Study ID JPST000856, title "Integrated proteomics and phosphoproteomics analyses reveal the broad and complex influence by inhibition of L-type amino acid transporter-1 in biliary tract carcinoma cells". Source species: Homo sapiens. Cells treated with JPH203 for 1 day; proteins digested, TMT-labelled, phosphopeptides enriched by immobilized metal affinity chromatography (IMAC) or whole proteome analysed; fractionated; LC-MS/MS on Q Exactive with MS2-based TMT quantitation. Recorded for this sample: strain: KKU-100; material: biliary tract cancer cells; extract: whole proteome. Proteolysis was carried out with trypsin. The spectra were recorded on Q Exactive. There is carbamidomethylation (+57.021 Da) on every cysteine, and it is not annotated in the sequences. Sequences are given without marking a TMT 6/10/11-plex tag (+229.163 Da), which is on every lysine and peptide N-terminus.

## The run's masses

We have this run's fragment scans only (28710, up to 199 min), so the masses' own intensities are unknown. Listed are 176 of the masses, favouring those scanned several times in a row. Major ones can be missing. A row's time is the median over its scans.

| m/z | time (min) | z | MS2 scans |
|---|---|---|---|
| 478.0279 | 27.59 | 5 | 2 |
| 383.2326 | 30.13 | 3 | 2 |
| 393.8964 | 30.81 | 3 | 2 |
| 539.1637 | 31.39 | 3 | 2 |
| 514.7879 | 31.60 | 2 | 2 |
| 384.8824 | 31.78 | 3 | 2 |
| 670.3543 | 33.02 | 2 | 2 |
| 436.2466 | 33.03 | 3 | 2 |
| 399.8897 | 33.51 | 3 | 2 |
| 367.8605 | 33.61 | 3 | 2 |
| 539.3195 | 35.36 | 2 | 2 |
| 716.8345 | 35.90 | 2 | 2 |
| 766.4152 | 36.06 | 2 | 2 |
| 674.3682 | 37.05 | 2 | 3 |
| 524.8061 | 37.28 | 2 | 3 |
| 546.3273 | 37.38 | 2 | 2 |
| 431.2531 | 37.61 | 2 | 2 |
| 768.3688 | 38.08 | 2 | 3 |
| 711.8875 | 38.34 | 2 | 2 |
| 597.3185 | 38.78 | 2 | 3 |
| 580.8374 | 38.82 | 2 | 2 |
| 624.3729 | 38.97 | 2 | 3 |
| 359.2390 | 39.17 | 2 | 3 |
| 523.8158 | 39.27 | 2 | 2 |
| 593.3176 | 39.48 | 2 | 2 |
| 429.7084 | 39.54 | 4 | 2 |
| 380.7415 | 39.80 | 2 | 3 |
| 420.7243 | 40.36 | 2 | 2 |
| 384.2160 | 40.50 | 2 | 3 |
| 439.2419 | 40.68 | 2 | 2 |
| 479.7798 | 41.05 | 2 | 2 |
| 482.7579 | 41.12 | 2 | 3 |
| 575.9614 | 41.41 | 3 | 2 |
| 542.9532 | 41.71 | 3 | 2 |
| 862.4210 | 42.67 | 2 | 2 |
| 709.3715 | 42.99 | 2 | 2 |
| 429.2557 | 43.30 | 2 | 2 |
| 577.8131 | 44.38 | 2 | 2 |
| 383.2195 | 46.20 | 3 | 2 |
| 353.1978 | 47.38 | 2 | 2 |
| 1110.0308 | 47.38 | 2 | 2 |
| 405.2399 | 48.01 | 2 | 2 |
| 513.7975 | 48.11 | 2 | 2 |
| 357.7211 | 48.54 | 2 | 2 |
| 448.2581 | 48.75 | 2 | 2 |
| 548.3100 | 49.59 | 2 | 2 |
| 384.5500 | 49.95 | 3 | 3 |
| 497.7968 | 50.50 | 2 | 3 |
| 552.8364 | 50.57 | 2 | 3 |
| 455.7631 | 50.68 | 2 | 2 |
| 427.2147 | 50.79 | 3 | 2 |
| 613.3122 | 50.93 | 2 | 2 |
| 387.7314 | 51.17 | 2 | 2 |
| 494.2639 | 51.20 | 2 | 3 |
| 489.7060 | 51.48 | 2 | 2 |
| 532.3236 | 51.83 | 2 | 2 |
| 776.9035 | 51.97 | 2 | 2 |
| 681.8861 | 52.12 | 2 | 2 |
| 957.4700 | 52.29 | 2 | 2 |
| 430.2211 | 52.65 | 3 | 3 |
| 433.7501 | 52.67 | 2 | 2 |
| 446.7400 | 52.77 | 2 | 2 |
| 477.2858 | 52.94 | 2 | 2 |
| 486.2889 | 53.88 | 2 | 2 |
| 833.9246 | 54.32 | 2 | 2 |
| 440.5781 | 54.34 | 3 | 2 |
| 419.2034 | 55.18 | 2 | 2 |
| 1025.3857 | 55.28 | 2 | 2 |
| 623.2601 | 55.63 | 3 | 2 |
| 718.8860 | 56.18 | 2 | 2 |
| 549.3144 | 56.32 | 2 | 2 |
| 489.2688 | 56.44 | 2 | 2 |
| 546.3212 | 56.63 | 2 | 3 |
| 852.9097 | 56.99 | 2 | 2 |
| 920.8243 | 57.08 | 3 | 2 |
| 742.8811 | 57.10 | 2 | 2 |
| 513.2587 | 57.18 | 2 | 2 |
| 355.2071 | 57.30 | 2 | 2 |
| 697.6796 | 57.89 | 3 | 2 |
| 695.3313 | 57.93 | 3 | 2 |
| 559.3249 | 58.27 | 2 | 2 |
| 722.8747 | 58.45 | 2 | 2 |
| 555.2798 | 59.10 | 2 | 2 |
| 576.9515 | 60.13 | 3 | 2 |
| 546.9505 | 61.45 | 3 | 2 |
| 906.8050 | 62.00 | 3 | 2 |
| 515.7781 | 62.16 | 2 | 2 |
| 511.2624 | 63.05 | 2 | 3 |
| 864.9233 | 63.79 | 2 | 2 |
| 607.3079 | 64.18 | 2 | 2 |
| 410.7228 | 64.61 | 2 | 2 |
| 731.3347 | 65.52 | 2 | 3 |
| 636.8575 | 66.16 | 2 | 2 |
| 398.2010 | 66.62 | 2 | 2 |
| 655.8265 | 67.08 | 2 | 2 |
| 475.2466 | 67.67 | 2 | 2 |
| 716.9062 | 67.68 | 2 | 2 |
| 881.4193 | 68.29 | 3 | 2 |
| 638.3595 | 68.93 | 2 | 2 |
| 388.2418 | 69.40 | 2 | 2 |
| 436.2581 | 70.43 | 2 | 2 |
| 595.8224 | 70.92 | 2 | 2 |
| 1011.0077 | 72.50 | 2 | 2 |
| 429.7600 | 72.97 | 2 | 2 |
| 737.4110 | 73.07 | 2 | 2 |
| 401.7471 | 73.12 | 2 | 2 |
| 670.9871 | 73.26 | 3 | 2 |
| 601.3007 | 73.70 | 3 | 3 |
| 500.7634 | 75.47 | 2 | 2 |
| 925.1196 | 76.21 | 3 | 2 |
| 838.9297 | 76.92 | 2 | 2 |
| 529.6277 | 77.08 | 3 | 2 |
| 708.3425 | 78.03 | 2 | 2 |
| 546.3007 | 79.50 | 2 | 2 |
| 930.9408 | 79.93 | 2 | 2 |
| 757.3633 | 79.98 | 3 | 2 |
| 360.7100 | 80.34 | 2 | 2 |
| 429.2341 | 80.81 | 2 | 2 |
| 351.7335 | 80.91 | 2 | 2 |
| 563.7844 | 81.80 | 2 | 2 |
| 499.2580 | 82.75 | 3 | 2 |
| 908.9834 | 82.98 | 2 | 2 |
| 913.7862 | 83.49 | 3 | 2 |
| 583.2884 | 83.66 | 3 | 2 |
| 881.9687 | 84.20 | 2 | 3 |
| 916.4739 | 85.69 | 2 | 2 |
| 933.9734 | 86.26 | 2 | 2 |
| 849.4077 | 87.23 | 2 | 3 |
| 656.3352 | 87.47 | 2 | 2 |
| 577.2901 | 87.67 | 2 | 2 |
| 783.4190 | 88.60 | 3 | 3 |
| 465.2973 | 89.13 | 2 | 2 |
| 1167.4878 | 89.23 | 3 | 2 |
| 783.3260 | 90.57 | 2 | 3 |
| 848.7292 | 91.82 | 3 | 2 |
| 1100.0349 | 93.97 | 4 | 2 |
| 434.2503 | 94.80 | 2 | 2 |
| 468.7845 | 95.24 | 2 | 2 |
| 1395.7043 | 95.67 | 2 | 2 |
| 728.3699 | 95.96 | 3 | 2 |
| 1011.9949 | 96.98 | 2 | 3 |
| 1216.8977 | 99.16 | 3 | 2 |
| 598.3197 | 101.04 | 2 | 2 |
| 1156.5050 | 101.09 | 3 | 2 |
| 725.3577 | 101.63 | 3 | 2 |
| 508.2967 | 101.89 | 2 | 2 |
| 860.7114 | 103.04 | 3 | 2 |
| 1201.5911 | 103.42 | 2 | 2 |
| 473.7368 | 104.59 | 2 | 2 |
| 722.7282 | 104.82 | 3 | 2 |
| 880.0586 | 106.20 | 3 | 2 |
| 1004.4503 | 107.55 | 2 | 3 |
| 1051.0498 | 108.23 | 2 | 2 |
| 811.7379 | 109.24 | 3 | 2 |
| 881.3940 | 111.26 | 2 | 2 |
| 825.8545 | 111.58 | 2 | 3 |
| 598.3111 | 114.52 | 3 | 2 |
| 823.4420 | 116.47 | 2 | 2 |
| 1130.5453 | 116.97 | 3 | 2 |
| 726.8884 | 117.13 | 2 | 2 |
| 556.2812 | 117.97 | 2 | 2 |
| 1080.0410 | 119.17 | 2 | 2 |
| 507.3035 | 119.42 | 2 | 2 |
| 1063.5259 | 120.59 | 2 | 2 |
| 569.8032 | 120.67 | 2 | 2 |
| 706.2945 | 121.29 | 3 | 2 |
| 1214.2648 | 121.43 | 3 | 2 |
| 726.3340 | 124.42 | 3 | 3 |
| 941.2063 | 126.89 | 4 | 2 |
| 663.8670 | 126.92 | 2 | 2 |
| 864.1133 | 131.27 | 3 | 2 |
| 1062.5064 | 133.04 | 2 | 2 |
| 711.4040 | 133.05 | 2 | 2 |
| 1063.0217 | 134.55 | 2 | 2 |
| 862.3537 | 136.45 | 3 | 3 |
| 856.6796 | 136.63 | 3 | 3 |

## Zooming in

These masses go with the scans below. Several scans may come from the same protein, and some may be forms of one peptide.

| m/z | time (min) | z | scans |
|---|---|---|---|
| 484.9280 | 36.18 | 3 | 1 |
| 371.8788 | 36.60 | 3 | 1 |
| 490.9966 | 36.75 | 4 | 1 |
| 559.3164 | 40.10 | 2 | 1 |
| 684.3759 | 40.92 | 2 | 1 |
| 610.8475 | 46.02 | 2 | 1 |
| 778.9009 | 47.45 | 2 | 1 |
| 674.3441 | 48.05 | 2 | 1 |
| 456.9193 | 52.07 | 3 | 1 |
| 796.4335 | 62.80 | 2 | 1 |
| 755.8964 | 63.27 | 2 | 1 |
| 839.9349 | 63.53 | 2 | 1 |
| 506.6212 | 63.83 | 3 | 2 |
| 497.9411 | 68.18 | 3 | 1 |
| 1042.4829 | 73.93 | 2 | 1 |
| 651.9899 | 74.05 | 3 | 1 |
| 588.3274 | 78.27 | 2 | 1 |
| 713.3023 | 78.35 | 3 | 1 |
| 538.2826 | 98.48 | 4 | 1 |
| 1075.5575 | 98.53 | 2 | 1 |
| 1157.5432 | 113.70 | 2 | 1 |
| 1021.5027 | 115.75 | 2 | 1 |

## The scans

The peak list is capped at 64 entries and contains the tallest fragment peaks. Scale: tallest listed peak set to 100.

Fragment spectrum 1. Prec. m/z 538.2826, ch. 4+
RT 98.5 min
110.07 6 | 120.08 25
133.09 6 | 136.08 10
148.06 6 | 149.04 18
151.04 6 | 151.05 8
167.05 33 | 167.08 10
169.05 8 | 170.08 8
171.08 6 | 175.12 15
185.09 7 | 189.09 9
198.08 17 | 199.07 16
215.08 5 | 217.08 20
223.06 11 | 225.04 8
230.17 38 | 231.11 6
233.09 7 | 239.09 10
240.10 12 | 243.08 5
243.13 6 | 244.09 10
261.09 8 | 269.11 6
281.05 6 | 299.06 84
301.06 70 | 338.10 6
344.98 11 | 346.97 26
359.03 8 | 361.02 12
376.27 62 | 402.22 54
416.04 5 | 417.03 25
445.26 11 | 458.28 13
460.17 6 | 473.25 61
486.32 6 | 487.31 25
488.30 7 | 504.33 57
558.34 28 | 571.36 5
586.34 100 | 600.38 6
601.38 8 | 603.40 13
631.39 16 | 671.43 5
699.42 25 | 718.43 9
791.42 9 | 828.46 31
Proposed peptide: GDALIEMESEQDVQK, 0.99
Fragment annotation: y_1 (376.27), y_2 (504.33), y_3 (603.40), y_4 (718.43), b_2 (402.22), b_3 (473.25), b_4 (586.34), b_5 (699.42), b_6 (828.46), y_2-H2O (486.32), y_2-NH3 (487.31), a_3 (445.26), a_4 (558.34), a_5 (671.43), int. SEQD (460.17), whole tag (230.17)

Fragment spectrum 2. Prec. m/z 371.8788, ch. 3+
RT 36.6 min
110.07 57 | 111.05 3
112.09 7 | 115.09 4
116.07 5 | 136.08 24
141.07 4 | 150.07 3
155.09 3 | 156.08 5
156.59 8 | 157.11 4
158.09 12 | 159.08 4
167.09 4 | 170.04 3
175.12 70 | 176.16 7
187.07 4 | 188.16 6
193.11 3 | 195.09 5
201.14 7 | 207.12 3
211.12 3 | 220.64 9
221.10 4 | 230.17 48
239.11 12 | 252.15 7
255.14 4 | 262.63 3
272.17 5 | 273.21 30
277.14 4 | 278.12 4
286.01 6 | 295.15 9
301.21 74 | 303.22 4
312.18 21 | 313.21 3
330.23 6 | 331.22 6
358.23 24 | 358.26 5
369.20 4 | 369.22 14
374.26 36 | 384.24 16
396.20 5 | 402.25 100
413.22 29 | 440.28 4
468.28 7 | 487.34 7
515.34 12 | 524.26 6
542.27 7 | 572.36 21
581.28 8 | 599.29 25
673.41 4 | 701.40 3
Proposed peptide: ATLGETHR, 0.99
Fragment annotation: y_1 (175.12), y_2 (312.18), y_2++ (156.59), y_3 (413.22), y_3++ (207.12), y_4 (542.27), y_5 (599.29), b_1 (301.21), b_2 (402.25), b_3 (515.34), b_4 (572.36), b_5 (701.40), y_1-H2O (157.11), y_1-NH3 (158.09), y_2-NH3 (295.15), y_3-NH3 (396.20), y_4-H2O (524.26), y_4-H2O++ (262.63), y_5-H2O (581.28), b_2-H2O (384.24), a_1 (273.21), a_2 (374.26), a_3 (487.34), a_5 (673.41), int. GE-CO (159.08), int. GE (187.07), int. TH-CO (211.12), int. TH-H2O (221.10), int. TH (239.11), imm H (110.07), imm R-NH3 (112.09), whole tag (230.17)

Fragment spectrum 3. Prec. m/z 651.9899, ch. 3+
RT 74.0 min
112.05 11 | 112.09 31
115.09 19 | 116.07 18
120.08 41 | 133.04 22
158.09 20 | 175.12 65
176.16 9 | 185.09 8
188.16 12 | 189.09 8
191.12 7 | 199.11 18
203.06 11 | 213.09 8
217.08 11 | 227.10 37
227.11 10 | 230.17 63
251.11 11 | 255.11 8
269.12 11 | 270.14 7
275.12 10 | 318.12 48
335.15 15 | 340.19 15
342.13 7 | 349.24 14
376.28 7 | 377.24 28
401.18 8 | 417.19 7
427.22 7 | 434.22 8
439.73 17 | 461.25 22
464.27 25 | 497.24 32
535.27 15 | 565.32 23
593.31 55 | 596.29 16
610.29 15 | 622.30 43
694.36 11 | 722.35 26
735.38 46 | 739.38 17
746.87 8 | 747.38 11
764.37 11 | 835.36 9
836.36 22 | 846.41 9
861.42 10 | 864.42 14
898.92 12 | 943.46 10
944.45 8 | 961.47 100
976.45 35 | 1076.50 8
Proposed peptide: FSEERDPELSTVCR, 0.99
Fragment annotation: y_1 (175.12), y_2 (335.15), y_3 (434.22), y_4 (535.27), y_5 (622.30), y_6 (735.38), y_7 (864.42), y_8 (961.47), y_9 (1076.50), b_1 (377.24), b_2 (464.27), b_3 (593.31), b_4 (722.35), b_5++ (439.73), b_6++ (497.24), b_8++ (610.29), y_1-NH3 (158.09), y_2-NH3 (318.12), y_3-NH3 (417.19), y_7-H2O (846.41), y_8-H2O (943.46), y_8-NH3 (944.45), b_5-NH3 (861.42), b_6-NH3 (976.45), a_1 (349.24), a_3 (565.32), a_4 (694.36), int. DP-CO (185.09), int. ST (189.09), int. PE-CO (199.11), int. DP (213.09), int. SE (217.08), int. PE (227.10), int. PEL (340.19), int. DPE (342.13), int. ERD (401.18), int. PELS (427.22), imm R-NH3 (112.09), imm F (120.08), imm C(cam) (133.04), whole tag (230.17)

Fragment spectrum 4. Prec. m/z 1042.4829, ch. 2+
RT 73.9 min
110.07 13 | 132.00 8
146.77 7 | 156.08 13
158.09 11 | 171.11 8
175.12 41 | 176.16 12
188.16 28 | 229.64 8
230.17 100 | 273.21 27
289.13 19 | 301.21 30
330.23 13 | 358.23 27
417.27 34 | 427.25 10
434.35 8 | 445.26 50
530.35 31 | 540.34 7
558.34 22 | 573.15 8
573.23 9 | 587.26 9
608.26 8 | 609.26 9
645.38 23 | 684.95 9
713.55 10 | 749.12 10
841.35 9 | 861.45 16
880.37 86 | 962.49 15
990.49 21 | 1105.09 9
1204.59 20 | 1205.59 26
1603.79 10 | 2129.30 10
Proposed peptide: AGSISSEEVDGSQGNMMR, 0.99
Fragment annotation: y_1 (175.12), y_5 (608.26), y_8 (880.37), b_1 (301.21), b_2 (358.23), b_3 (445.26), b_4 (558.34), b_5 (645.38), b_7 (861.45), b_8 (990.49), b_10 (1204.59), y_1-NH3 (158.09), y_2-NH3 (289.13), b_3-H2O (427.25), b_4-H2O (540.34), a_1 (273.21), a_2 (330.23), a_3 (417.27), a_4 (530.35), a_8 (962.49), whole tag (230.17), b_10 isotope (1205.59)

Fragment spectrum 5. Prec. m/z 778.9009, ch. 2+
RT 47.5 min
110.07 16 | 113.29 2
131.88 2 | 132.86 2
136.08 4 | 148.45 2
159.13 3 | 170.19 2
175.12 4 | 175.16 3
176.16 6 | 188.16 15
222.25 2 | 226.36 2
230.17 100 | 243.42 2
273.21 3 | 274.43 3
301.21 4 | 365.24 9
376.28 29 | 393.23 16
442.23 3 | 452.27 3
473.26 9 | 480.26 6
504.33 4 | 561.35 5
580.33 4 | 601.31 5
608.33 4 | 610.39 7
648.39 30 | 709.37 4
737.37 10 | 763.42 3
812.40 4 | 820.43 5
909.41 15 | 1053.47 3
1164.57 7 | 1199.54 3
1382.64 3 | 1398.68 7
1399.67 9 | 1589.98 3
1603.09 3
Proposed peptide: YSQEGN[+0.9840]SGQK, 0.99
Fragment annotation: y_1 (376.28), y_2 (504.33), y_3 (561.35), y_4 (648.39), y_5 (763.42), y_6 (820.43), y_9 (1164.57), b_1 (393.23), b_2 (480.26), b_3 (608.33), b_4 (737.37), b_6 (909.41), b_8 (1053.47), a_1 (365.24), a_2 (452.27), a_3 (580.33), a_4 (709.37), imm Y (136.08), whole tag (230.17)

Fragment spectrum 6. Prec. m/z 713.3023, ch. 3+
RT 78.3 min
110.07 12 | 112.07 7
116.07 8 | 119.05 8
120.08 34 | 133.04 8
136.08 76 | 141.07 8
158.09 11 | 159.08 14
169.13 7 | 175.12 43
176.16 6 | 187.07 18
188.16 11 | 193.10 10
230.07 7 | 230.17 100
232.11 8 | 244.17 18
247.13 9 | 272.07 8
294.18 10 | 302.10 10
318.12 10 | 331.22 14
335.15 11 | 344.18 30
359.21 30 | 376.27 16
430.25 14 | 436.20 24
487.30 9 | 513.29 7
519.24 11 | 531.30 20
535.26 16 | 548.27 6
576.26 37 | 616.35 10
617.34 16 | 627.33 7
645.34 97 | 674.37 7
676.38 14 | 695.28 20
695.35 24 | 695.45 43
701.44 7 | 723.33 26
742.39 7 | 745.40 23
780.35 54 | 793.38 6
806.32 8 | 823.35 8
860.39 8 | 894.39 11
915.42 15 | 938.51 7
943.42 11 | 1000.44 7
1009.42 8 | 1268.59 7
Proposed peptide: ECGFGYGEDAQCVTCR, 0.99
Fragment annotation: y_1 (175.12), y_2 (335.15), y_3 (436.20), y_4 (535.26), y_6 (823.35), y_7 (894.39), y_8 (1009.42), b_1 (359.21), b_2 (519.24), b_3 (576.26), b_4 (723.33), b_5 (780.35), b_6 (943.42), b_7 (1000.44), y_1-NH3 (158.09), y_2-NH3 (318.12), y_6-NH3 (806.32), a_1 (331.22), a_3 (548.27), a_6 (915.42), int. GE-CO (159.08), int. GE (187.07), int. GED (302.10), imm F (120.08), imm C(cam) (133.04), imm Y (136.08), whole tag (230.17)

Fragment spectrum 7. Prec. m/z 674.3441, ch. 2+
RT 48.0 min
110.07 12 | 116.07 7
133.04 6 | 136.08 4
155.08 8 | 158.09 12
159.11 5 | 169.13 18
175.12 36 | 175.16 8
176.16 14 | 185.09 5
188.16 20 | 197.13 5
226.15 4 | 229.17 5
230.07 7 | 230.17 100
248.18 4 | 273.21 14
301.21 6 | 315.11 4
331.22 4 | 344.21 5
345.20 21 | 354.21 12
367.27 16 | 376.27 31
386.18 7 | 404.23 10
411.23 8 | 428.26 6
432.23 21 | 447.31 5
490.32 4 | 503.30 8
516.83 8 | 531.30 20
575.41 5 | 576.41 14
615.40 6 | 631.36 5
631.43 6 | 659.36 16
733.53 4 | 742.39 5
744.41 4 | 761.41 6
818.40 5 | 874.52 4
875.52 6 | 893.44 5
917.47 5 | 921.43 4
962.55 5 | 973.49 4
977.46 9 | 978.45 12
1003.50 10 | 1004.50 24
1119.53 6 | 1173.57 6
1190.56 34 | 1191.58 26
Proposed peptide: DSVQTCGPVR, 0.90
Fragment annotation: y_1 (175.12), y_4 (428.26), y_9 (1003.50), b_1 (345.20), b_2 (432.23), b_3 (531.30), b_4 (659.36), b_7 (977.46), b_9 (1173.57), y_1-NH3 (158.09), y_3-NH3 (354.21), y_4-NH3 (411.23), b_5-H2O (742.39), a_2 (404.23), a_3 (503.30), a_4 (631.36), int. CGP (315.11), imm C(cam) (133.04), whole tag (230.17)

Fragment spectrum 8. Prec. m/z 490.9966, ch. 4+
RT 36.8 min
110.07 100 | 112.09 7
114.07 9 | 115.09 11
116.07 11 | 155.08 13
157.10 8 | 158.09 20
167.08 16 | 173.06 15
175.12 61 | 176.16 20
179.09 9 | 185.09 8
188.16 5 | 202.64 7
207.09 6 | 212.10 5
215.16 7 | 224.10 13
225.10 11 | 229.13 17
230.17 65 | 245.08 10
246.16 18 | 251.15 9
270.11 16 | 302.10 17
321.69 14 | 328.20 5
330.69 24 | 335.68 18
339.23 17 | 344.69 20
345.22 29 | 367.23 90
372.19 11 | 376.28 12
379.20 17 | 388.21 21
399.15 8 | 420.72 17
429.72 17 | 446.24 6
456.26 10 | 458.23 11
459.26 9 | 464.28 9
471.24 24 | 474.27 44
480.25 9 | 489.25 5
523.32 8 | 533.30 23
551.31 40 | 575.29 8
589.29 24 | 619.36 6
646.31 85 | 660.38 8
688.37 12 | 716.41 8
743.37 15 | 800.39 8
Proposed peptide: HPSHSTTPSGPGDEVAR, 0.99
Fragment annotation: y_1 (175.12), y_2 (246.16), y_3 (345.22), y_4 (474.27), y_5 (589.29), y_6 (646.31), y_7 (743.37), y_7++ (372.19), y_8 (800.39), b_1 (367.23), b_2 (464.28), b_3 (551.31), b_4 (688.37), b_4++ (344.69), b_5++ (388.21), b_7++ (489.25), b_12+++ (458.23), y_1-NH3 (158.09), y_2-NH3 (229.13), y_3-NH3 (328.20), y_4-H2O (456.26), b_3-H2O (533.30), b_4-H2O++ (335.68), b_5-H2O++ (379.20), b_6-H2O++ (429.72), b_7-H2O++ (480.25), a_1 (339.23), a_3 (523.32), a_4 (660.38), int. GP (155.08), int. PS-CO (157.10), int. PS-H2O (167.08), int. GD (173.06), int. PS (185.09), int. SH-H2O (207.09), int. GPG (212.10), int. SH (225.10), int. DE (245.08), int. PGD (270.11), int. GDE (302.10), int. PGDE (399.15), imm H (110.07), imm R-NH3 (112.09), whole tag (230.17)

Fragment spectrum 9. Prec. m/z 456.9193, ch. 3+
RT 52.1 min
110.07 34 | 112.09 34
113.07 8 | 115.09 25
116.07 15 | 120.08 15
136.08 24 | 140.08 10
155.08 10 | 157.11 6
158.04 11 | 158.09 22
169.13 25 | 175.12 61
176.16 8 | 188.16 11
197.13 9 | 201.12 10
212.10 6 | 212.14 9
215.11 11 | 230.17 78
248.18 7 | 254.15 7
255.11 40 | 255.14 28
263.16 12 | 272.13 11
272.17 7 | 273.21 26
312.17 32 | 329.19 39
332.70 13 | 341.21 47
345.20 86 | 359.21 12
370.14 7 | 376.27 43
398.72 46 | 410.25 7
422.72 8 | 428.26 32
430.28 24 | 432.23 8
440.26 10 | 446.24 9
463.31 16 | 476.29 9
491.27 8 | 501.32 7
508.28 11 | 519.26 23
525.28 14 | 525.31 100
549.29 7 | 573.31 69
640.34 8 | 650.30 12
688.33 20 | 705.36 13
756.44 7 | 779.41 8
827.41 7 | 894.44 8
Proposed peptide: DLN[+0.9840]DRPVGPR, 0.99
Fragment annotation: y_1 (175.12), y_2 (272.17), y_3 (329.19), y_4 (428.26), y_5 (525.31), y_5++ (263.16), y_6++ (341.21), y_7++ (398.72), b_1 (345.20), b_3 (573.31), b_4 (688.33), b_5++ (422.72), b_8++ (549.29), y_1-H2O (157.11), y_1-NH3 (158.09), y_2-NH3 (255.14), y_3-NH3 (312.17), y_4-H2O (410.25), y_5-NH3 (508.28), y_6-NH3++ (332.70), y_7-NH3 (779.41), y_8-NH3 (894.44), b_5-NH3 (827.41), a_2 (430.28), int. GP (155.08), int. PV-CO (169.13), int. PV (197.13), int. PVG (254.15), int. DR (272.13), imm R-NH3 (112.09), whole tag (230.17)

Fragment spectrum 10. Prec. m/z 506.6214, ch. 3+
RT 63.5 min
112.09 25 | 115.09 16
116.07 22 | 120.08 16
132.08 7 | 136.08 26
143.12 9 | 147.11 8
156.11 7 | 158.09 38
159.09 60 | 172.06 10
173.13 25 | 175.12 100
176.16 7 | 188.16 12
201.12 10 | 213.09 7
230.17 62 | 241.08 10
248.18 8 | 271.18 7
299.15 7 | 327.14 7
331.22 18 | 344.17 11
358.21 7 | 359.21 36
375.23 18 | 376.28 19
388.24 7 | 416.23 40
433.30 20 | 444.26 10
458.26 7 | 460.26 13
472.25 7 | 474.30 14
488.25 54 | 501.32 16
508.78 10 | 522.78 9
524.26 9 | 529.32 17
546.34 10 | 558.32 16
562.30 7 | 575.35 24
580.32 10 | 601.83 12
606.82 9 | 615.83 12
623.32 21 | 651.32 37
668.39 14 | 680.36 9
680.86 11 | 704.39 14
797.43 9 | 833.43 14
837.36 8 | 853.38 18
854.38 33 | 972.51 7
Proposed peptide: EGIREETVSLR, 0.99
Fragment annotation: y_1 (175.12), y_3 (375.23), y_4 (474.30), y_5 (575.35), y_6 (704.39), y_7 (833.43), y_10++ (580.32), b_1 (359.21), b_2 (416.23), b_3 (529.32), b_6++ (472.25), b_7++ (522.78), b_9++ (615.83), y_1-NH3 (158.09), y_2-NH3 (271.18), y_3-NH3 (358.21), y_8-NH3 (972.51), b_4-NH3 (668.39), b_5-NH3 (797.43), b_9-H2O++ (606.82), a_1 (331.22), a_2 (388.24), a_3 (501.32), int. TV-CO (173.13), int. TV (201.12), imm R-NH3 (112.09), whole tag (230.17)

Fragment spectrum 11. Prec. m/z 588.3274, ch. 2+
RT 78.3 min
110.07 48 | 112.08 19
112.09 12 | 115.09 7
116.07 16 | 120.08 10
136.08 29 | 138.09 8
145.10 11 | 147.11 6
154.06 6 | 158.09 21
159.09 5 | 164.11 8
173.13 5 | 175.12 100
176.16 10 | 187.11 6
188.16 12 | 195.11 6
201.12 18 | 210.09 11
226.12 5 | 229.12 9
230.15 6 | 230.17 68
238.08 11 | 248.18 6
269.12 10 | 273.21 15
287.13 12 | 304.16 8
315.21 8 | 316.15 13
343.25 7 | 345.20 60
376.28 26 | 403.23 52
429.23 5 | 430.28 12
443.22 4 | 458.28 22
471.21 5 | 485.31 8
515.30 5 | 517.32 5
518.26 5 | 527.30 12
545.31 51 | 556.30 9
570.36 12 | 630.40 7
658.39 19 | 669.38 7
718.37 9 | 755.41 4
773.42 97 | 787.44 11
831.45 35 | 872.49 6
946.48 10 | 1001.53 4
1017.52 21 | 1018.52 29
Proposed peptide: DISIDVER, 0.99
Fragment annotation: y_1 (175.12), y_2 (304.16), y_3 (403.23), y_4 (518.26), y_6 (718.37), y_7 (831.45), b_1 (345.20), b_2 (458.28), b_3 (545.31), b_4 (658.39), b_5 (773.42), b_6 (872.49), b_7 (1001.53), y_1-NH3 (158.09), y_2-NH3 (287.13), b_3-H2O (527.30), b_5-H2O (755.41), a_2 (430.28), a_3 (517.32), a_4 (630.40), int. IS-CO (173.13), int. IS (201.12), int. ID (229.12), int. SID (316.15), int. ISID (429.23), imm R-NH3 (112.09), whole tag (230.17)

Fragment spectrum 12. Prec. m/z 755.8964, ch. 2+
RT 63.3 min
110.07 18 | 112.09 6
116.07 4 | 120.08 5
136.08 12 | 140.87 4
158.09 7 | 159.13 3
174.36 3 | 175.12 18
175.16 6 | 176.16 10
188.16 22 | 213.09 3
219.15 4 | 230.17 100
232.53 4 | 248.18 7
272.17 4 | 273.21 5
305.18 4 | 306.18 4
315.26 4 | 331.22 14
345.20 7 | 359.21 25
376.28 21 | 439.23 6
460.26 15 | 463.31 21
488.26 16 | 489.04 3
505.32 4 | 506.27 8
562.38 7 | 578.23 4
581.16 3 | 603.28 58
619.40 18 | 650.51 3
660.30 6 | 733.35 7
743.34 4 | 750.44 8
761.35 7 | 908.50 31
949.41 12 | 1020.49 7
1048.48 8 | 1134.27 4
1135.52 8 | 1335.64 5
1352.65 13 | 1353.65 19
Proposed peptide: EEN[+0.9840]GTMGVSK, 0.99
Fragment annotation: y_1 (376.28), y_2 (463.31), y_3 (562.38), y_4 (619.40), y_5 (750.44), y_7 (908.50), b_1 (359.21), b_2 (488.26), b_3 (603.28), b_4 (660.30), b_5 (761.35), b_7 (949.41), b_8 (1048.48), b_9 (1135.52), b_5-H2O (743.34), a_1 (331.22), a_2 (460.26), a_5 (733.35), a_8 (1020.49), whole tag (230.17)

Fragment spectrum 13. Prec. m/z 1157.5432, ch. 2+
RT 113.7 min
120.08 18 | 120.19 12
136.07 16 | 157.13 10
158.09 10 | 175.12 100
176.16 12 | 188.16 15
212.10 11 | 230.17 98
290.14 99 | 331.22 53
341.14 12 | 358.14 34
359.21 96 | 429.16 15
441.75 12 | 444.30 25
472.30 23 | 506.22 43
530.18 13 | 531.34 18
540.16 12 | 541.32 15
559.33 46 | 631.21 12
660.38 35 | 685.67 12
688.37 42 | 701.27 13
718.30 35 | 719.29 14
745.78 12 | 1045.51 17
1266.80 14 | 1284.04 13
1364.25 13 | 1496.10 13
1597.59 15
Proposed peptide: ELSEPMEFQYLPDTDDR, 0.99
Fragment annotation: y_1 (175.12), y_2 (290.14), y_4 (506.22), y_6 (718.30), b_1 (359.21), b_2 (472.30), b_3 (559.33), b_4 (688.37), b_7 (1045.51), y_1-NH3 (158.09), y_6-NH3 (701.27), b_3-H2O (541.32), a_1 (331.22), a_2 (444.30), a_3 (531.34), a_4 (660.38), int. EPM (358.14), int. PDTD (429.16), imm F (120.08), imm Y (136.07), whole tag (230.17)

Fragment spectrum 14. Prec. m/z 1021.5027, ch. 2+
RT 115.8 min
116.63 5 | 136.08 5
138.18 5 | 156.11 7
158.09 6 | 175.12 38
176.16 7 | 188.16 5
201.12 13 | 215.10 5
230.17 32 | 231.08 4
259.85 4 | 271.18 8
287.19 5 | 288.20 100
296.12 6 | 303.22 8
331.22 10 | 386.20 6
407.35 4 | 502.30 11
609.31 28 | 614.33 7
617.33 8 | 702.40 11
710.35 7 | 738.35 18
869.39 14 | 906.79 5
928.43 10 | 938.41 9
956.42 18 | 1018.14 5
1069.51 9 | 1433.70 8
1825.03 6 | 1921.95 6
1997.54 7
Proposed peptide: TYDEMSLIQDDVDLR, 0.99
Fragment annotation: y_1 (175.12), y_2 (288.20), y_4 (502.30), y_5 (617.33), y_12 (1433.70), b_1 (331.22), b_3 (609.31), b_4 (738.35), b_5 (869.39), b_6 (956.42), b_7 (1069.51), y_1-NH3 (158.09), y_2-NH3 (271.18), y_3-NH3 (386.20), b_6-H2O (938.41), a_1 (303.22), a_4 (710.35), a_6 (928.43), int. SL (201.12), int. DV (215.10), imm Y (136.08), whole tag (230.17)

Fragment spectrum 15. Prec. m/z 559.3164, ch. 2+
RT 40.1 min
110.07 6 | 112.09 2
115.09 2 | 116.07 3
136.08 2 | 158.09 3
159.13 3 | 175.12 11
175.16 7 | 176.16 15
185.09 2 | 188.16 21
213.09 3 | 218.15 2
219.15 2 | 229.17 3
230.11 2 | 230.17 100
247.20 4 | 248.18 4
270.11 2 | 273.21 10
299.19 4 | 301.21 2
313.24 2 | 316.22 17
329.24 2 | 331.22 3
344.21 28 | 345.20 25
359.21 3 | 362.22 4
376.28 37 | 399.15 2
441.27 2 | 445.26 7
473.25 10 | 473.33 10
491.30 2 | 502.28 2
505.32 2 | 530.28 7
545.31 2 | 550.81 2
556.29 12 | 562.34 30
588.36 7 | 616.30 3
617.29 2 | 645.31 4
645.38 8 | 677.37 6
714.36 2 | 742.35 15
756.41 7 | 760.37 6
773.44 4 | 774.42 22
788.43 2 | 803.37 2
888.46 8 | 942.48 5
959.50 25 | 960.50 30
Proposed peptide: EGGGN[+0.9840]PK, 0.98
Fragment annotation: y_1 (376.28), y_2 (473.33), y_3 (588.36), y_4 (645.38), b_1 (359.21), b_3 (473.25), b_4 (530.28), b_5 (645.31), b_6 (742.35), a_1 (331.22), a_3 (445.26), a_4 (502.28), a_6 (714.36), precursor-NH3++ (550.81), whole tag (230.17)

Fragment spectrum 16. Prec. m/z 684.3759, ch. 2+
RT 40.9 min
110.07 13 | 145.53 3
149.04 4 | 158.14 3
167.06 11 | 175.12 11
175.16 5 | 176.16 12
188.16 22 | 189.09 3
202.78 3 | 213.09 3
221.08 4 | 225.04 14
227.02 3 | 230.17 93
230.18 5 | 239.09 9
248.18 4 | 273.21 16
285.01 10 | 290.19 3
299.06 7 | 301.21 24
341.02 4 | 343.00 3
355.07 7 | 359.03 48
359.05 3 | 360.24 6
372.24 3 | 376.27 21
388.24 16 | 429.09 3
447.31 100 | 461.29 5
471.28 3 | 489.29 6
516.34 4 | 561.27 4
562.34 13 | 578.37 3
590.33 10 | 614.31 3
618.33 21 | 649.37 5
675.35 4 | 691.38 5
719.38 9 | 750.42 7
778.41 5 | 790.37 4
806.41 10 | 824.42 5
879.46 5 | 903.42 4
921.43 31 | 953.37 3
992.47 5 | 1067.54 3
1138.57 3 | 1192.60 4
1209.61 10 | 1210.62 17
Proposed peptide: ASTETSN[+0.9840]AK, 0.99
Fragment annotation: y_1 (376.27), y_2 (447.31), y_3 (562.34), y_4 (649.37), y_5 (750.42), y_6 (879.46), y_8 (1067.54), b_1 (301.21), b_2 (388.24), b_3 (489.29), b_4 (618.33), b_5 (719.38), b_6 (806.41), b_7 (921.43), b_8 (992.47), b_3-H2O (471.28), b_7-H2O (903.42), a_1 (273.21), a_2 (360.24), a_3 (461.29), a_4 (590.33), a_5 (691.38), a_6 (778.41), int. ST (189.09), whole tag (230.17)

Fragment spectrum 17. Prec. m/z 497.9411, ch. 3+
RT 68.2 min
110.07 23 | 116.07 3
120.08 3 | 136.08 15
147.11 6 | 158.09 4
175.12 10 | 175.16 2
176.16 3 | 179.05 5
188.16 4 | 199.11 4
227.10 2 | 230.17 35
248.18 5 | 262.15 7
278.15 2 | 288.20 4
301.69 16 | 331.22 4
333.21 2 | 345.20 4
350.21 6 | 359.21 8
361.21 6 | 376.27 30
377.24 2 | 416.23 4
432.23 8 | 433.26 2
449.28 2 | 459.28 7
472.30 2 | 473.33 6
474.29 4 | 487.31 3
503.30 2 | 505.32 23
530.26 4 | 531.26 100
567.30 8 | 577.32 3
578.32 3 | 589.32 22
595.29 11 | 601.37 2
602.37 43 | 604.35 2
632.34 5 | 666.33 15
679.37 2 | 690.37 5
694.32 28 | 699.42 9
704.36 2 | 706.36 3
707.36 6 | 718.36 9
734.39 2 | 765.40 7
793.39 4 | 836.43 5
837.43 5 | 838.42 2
Proposed peptide: EGDYVPPEK, 0.99
Fragment annotation: y_1 (376.27), y_2 (505.32), y_3 (602.37), y_3++ (301.69), y_4 (699.42), y_4++ (350.21), b_1 (359.21), b_2 (416.23), b_3 (531.26), b_4 (694.32), b_5 (793.39), y_2-H2O (487.31), a_1 (331.22), a_4 (666.33), a_5 (765.40), int. PE-CO (199.11), int. PE (227.10), imm Y (136.08), whole tag (230.17)

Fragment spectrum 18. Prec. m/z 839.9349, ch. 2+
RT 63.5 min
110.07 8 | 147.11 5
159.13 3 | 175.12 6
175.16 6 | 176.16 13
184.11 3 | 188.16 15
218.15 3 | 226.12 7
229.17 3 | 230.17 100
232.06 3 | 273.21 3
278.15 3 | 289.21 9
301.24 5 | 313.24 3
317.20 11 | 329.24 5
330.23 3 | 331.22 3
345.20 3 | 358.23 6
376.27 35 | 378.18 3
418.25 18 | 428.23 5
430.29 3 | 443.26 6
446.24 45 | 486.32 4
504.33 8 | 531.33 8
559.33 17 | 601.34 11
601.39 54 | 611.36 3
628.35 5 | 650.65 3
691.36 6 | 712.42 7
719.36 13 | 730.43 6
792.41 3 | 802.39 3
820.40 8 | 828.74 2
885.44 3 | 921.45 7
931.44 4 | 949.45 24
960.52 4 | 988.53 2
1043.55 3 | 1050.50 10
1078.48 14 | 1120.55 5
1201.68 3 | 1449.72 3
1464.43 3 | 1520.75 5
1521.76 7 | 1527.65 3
Proposed peptide: SEICTEEPQK, 0.90
Fragment annotation: y_1 (376.27), y_2 (504.33), y_3 (601.39), y_4 (730.43), y_6 (960.52), y_7 (1120.55), b_1 (317.20), b_2 (446.24), b_3 (559.33), b_4 (719.36), b_5 (820.40), b_6 (949.45), b_7 (1078.48), y_2-H2O (486.32), y_4-H2O (712.42), b_2-H2O (428.23), b_5-H2O (802.39), b_6-H2O (931.44), a_1 (289.21), a_2 (418.25), a_3 (531.33), a_4 (691.36), a_5 (792.41), a_6 (921.45), a_7 (1050.50), int. PQ (226.12), whole tag (230.17)

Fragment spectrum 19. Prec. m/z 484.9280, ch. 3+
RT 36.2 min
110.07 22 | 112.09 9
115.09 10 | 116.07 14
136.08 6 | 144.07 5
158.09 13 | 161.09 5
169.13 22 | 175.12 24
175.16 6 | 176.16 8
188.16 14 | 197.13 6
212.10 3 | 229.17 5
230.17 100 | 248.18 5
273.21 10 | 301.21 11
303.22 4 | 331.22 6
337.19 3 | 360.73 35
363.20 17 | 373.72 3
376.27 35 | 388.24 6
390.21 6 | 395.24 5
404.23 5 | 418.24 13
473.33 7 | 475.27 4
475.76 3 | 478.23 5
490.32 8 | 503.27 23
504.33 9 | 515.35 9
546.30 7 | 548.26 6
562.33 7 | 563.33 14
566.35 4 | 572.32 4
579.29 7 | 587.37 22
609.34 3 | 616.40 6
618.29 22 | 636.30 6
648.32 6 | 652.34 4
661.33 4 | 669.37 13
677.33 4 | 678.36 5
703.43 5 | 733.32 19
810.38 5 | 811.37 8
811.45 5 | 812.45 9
Proposed peptide: TGDDN[+0.9840]STRK, 0.99
Fragment annotation: y_1 (376.27), y_4++ (360.73), y_5++ (418.24), y_6++ (475.76), b_1 (331.22), b_2 (388.24), b_3 (503.27), b_4 (618.29), b_5 (733.32), y_2-NH3 (515.35), y_3-NH3 (616.40), y_4-NH3 (703.43), a_1 (303.22), a_3 (475.27), imm R-NH3 (112.09), whole tag (230.17)

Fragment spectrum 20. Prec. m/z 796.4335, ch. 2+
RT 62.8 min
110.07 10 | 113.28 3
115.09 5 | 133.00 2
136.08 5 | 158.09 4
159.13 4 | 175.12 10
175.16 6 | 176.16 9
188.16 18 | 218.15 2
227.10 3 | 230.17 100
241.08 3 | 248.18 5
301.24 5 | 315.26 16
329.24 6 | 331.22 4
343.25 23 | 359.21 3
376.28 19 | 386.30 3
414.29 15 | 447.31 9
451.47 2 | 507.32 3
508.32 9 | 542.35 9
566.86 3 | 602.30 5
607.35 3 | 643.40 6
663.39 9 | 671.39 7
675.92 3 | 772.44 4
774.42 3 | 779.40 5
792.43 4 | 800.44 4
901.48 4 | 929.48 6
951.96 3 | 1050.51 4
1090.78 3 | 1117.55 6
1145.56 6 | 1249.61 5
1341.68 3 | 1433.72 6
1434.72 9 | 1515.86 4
Proposed peptide: LAQEEESEAK, 0.99
Fragment annotation: y_1 (376.28), y_2 (447.31), y_4 (663.39), y_5 (792.43), y_7 (1050.51), y_9 (1249.61), b_1 (343.25), b_2 (414.29), b_3 (542.35), b_4 (671.39), b_5 (800.44), b_6 (929.48), b_8 (1145.56), y_5-H2O (774.42), a_1 (315.26), a_2 (386.30), a_4 (643.40), a_5 (772.44), a_6 (901.48), a_8 (1117.55), whole tag (230.17)

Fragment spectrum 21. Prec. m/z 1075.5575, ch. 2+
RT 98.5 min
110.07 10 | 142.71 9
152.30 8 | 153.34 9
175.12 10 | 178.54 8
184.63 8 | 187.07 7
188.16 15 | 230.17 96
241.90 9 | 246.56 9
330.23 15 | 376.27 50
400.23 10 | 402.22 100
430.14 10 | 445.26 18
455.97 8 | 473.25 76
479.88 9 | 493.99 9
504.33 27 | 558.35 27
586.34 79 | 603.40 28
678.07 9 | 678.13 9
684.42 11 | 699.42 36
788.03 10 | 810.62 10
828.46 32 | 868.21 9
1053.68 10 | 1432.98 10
Same neutral mass as scan 1, in a different charge state and at about the same time. Shared peaks include scan 1's b_2, b_3, b_4, b_5, b_6, y_1, y_2 and y_3.
Proposed peptide: GDALIEMESEQDVQK, 0.99
Fragment annotation: y_1 (376.27), y_2 (504.33), y_3 (603.40), b_2 (402.22), b_3 (473.25), b_4 (586.34), b_5 (699.42), b_6 (828.46), a_3 (445.26), a_4 (558.35), int. DA (187.07), whole tag (230.17)

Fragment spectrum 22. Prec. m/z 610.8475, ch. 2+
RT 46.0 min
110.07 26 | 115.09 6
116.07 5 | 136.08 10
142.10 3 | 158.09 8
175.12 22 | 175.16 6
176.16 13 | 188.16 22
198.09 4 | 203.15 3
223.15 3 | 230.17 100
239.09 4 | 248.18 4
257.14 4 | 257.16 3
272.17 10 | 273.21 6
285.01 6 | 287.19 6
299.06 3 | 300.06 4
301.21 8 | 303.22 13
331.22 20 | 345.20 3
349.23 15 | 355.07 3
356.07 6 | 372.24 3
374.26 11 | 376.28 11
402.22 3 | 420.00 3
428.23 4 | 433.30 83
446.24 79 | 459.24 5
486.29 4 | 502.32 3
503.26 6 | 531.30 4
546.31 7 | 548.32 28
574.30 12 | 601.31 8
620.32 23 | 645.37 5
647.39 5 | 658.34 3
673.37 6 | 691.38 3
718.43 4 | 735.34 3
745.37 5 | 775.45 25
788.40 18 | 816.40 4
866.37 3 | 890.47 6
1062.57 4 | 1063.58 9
Proposed peptide: TN[+0.9840]GAVN[+0.9840]GK, 0.99
Fragment annotation: y_1 (376.28), y_2 (433.30), y_3 (548.32), y_4 (647.39), y_5 (718.43), y_6 (775.45), y_7 (890.47), b_1 (331.22), b_2 (446.24), b_3 (503.26), b_4 (574.30), b_5 (673.37), b_6 (788.40), y_3-NH3 (531.30), b_2-H2O (428.23), a_1 (303.22), a_4 (546.31), a_5 (645.37), whole tag (230.17)

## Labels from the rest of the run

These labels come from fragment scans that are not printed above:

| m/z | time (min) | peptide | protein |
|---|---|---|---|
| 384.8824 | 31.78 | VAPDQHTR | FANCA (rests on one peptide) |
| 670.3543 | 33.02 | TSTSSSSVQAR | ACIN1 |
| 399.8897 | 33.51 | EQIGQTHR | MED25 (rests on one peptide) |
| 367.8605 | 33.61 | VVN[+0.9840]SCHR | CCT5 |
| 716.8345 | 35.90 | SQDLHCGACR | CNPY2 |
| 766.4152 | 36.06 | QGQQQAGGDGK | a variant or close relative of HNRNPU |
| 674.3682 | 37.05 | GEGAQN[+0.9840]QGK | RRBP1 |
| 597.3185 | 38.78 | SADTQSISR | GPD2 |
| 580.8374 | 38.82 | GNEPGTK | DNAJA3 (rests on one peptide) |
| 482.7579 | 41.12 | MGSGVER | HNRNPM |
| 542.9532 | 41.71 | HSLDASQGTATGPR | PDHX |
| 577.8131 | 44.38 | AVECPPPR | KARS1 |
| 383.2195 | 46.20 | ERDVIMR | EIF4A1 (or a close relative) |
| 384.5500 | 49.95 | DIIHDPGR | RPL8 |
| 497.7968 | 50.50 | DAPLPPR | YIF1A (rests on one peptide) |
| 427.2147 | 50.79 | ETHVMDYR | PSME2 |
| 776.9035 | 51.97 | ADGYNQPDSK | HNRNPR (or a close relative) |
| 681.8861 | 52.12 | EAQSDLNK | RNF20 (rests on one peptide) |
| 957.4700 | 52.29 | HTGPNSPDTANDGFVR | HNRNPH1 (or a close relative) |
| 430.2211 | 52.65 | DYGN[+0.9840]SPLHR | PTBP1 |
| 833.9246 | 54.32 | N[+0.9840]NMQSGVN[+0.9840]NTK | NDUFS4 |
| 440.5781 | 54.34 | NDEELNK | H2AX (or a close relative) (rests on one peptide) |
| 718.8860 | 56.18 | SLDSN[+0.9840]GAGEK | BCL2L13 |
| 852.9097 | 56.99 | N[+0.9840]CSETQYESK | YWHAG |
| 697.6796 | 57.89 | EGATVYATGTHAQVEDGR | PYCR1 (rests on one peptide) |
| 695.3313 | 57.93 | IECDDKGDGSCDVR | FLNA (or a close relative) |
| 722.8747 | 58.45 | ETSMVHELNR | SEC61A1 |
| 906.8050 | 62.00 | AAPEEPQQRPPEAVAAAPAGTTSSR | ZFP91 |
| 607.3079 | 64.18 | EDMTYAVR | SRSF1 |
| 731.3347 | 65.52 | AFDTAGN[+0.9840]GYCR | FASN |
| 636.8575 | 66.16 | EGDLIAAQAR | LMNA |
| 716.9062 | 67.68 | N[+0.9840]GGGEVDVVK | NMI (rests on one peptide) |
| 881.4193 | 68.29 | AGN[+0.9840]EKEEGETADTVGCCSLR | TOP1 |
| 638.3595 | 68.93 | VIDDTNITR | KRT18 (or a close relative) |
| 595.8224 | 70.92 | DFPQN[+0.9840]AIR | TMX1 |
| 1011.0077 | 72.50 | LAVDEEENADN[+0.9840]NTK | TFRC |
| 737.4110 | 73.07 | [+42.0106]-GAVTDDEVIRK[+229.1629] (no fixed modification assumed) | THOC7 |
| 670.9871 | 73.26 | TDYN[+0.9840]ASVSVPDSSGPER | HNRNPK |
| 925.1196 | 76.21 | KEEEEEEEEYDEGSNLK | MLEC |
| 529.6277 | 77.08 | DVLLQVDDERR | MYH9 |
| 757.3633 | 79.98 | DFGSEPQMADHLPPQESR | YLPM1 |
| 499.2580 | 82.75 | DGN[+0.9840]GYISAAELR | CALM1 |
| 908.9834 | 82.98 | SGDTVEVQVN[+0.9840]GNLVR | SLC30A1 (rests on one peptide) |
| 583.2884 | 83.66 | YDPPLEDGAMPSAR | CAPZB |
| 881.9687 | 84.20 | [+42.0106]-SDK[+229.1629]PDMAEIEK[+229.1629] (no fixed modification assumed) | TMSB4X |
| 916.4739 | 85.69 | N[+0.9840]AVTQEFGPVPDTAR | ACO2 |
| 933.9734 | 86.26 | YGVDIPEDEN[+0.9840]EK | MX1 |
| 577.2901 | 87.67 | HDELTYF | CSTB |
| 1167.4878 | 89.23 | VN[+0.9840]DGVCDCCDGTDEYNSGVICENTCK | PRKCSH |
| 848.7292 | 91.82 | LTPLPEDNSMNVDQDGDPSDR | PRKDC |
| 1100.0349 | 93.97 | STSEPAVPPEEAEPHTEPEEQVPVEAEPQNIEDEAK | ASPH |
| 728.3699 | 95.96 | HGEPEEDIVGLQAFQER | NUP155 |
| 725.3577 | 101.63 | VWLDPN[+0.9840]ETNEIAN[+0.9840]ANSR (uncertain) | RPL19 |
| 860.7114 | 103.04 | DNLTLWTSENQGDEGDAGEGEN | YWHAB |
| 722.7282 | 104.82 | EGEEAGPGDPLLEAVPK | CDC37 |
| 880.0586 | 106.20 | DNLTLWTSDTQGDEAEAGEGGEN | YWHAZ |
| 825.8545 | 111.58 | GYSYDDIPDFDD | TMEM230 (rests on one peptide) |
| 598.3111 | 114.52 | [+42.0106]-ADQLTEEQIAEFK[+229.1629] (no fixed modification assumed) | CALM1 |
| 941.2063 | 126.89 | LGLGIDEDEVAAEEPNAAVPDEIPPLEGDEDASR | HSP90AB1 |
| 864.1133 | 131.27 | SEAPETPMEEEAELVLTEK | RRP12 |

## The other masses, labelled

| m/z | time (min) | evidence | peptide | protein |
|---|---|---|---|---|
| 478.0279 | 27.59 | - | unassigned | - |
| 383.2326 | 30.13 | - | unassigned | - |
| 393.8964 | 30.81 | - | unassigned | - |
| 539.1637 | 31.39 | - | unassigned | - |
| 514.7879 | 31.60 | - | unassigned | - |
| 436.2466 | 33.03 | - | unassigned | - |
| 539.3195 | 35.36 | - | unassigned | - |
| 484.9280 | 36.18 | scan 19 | TGDDN[+0.9840]STRK | BOD1L1 |
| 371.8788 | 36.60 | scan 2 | ATLGETHR | GBA1 |
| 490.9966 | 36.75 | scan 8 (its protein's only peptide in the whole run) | HPSHSTTPSGPGDEVAR | ARFIP2 (rests on one peptide) |
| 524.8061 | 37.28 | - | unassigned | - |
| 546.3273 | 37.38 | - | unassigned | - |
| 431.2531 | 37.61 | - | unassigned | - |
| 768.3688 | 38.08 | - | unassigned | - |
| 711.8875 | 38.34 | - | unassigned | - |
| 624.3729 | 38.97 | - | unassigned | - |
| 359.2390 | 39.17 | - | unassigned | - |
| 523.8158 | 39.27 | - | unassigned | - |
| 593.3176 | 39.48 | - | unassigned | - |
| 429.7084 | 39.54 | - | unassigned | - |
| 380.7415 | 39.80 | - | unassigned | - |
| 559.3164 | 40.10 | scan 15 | EGGGN[+0.9840]PK | TLN2 |
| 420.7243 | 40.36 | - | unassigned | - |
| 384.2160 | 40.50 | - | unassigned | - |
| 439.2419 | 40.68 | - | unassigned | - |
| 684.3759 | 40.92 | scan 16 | ASTETSN[+0.9840]AK | BOD1L1 |
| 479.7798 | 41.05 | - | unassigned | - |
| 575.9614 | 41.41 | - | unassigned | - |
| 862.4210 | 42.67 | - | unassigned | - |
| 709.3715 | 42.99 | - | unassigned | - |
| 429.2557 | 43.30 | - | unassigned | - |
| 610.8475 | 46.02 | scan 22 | TN[+0.9840]GAVN[+0.9840]GK | GBA1 |
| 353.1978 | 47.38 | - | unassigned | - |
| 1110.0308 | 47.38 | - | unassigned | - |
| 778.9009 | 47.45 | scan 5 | YSQEGN[+0.9840]SGQK | RBM12B |
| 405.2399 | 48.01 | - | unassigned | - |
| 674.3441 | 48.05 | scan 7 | DSVQTCGPVR | TNFRSF19 |
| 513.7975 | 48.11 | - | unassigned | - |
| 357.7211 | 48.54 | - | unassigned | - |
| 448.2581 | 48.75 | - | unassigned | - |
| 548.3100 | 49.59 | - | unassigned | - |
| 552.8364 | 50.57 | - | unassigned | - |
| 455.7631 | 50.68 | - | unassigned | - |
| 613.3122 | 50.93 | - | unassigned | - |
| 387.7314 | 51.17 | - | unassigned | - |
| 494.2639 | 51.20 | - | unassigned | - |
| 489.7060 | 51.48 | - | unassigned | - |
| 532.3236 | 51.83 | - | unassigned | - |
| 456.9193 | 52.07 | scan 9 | DLN[+0.9840]DRPVGPR | RBM12B |
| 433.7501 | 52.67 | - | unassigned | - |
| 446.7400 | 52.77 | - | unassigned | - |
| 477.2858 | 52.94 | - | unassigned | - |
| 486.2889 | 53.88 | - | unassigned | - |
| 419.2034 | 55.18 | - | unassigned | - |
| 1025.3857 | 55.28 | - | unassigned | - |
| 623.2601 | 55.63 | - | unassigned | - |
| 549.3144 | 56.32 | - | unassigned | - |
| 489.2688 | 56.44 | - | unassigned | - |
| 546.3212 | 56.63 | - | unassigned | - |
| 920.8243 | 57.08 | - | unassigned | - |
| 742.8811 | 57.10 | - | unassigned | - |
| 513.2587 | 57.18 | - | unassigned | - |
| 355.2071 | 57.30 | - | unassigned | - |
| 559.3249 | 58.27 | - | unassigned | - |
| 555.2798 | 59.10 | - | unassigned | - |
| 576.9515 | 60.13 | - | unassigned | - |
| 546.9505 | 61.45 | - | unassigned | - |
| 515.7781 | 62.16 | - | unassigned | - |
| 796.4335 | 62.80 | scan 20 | LAQEEESEAK | PES1 |
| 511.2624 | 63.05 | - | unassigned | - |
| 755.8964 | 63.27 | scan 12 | EEN[+0.9840]GTMGVSK | THOC2 |
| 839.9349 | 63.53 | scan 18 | SEICTEEPQK | BOD1L1 |
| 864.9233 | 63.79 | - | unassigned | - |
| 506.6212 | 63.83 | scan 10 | EGIREETVSLR | PSMB1 |
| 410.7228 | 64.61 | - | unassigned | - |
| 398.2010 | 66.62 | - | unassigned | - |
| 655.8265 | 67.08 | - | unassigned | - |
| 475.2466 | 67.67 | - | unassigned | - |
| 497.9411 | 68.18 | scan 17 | EGDYVPPEK | PES1 |
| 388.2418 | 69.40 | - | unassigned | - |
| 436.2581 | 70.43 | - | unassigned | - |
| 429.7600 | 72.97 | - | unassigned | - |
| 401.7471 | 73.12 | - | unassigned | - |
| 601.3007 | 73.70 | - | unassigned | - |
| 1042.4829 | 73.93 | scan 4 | AGSISSEEVDGSQGNMMR | BOD1L1 |
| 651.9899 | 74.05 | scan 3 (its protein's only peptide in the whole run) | FSEERDPELSTVCR | DTWD2 (rests on one peptide) |
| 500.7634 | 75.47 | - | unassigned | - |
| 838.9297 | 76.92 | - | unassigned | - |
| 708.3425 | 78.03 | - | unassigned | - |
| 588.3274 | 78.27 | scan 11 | DISIDVER | BOD1L1 |
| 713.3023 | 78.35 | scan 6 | ECGFGYGEDAQCVTCR | TNFRSF19 |
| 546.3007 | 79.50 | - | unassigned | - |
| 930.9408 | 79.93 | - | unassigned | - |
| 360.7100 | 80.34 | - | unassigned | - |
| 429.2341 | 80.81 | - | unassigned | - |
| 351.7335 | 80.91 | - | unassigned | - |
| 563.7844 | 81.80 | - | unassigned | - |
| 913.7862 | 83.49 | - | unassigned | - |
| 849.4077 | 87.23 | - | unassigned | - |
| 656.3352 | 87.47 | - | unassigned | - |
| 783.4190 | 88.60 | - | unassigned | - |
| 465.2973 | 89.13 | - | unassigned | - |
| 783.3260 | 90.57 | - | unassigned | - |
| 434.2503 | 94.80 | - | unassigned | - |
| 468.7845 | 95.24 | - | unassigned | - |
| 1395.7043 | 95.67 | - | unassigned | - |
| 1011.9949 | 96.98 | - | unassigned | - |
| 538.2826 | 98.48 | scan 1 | GDALIEMESEQDVQK | GRSF1 |
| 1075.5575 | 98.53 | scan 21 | GDALIEMESEQDVQK | GRSF1 |
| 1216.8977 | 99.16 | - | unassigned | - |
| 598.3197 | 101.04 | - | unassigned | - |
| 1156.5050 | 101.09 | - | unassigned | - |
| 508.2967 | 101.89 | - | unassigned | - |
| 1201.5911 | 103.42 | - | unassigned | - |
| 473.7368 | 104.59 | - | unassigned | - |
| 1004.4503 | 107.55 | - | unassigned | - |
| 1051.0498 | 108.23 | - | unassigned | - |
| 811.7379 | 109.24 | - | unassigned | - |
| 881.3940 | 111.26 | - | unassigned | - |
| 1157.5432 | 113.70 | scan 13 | ELSEPMEFQYLPDTDDR | RELA |
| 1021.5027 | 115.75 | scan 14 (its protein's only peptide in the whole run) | TYDEMSLIQDDVDLR | P4HTM (rests on one peptide) |
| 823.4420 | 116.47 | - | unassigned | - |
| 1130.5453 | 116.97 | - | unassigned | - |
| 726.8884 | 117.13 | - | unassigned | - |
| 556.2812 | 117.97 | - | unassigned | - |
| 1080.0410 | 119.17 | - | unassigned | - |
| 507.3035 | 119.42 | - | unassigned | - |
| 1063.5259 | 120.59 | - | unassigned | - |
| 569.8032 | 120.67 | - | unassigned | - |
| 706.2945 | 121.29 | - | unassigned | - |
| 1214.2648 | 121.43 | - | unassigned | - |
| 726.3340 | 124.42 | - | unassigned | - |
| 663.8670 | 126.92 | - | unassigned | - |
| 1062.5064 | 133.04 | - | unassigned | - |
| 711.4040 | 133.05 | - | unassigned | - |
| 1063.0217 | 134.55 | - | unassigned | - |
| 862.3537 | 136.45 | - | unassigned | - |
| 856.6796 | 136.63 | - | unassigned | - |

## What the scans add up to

- Scans 2 and 22: 2 peptides of Lysosomal acid glucosylceramidase (GBA1, P04062). These scans cover residues 226-233 and 361-368 of its 536 residues.
- Scans 4, 11, 16, 18 and 19: 5 peptides of Biorientation of chromosomes in cell division protein 1-like 1 (BOD1L1, Q8NFC6). These scans cover residues 220-228, 683-692, 1468-1475, 1699-1716 and 2622-2630 of its 3051 residues.
- Scans 5 and 9: 2 peptides of RNA-binding protein 12B (RBM12B, Q8IXT5). These scans cover residues 390-399 and 985-994 of its 1001 residues.
- Scans 6 and 7: 2 peptides of Tumor necrosis factor receptor superfamily member 19 (TNFRSF19, Q9NS68). These scans cover residues 61-76 and 240-249 of its 423 residues.
- Scans 17 and 20: 2 peptides of Pescadillo homolog (PES1, O00541). These scans cover residues 431-439 and 524-533 of its 588 residues.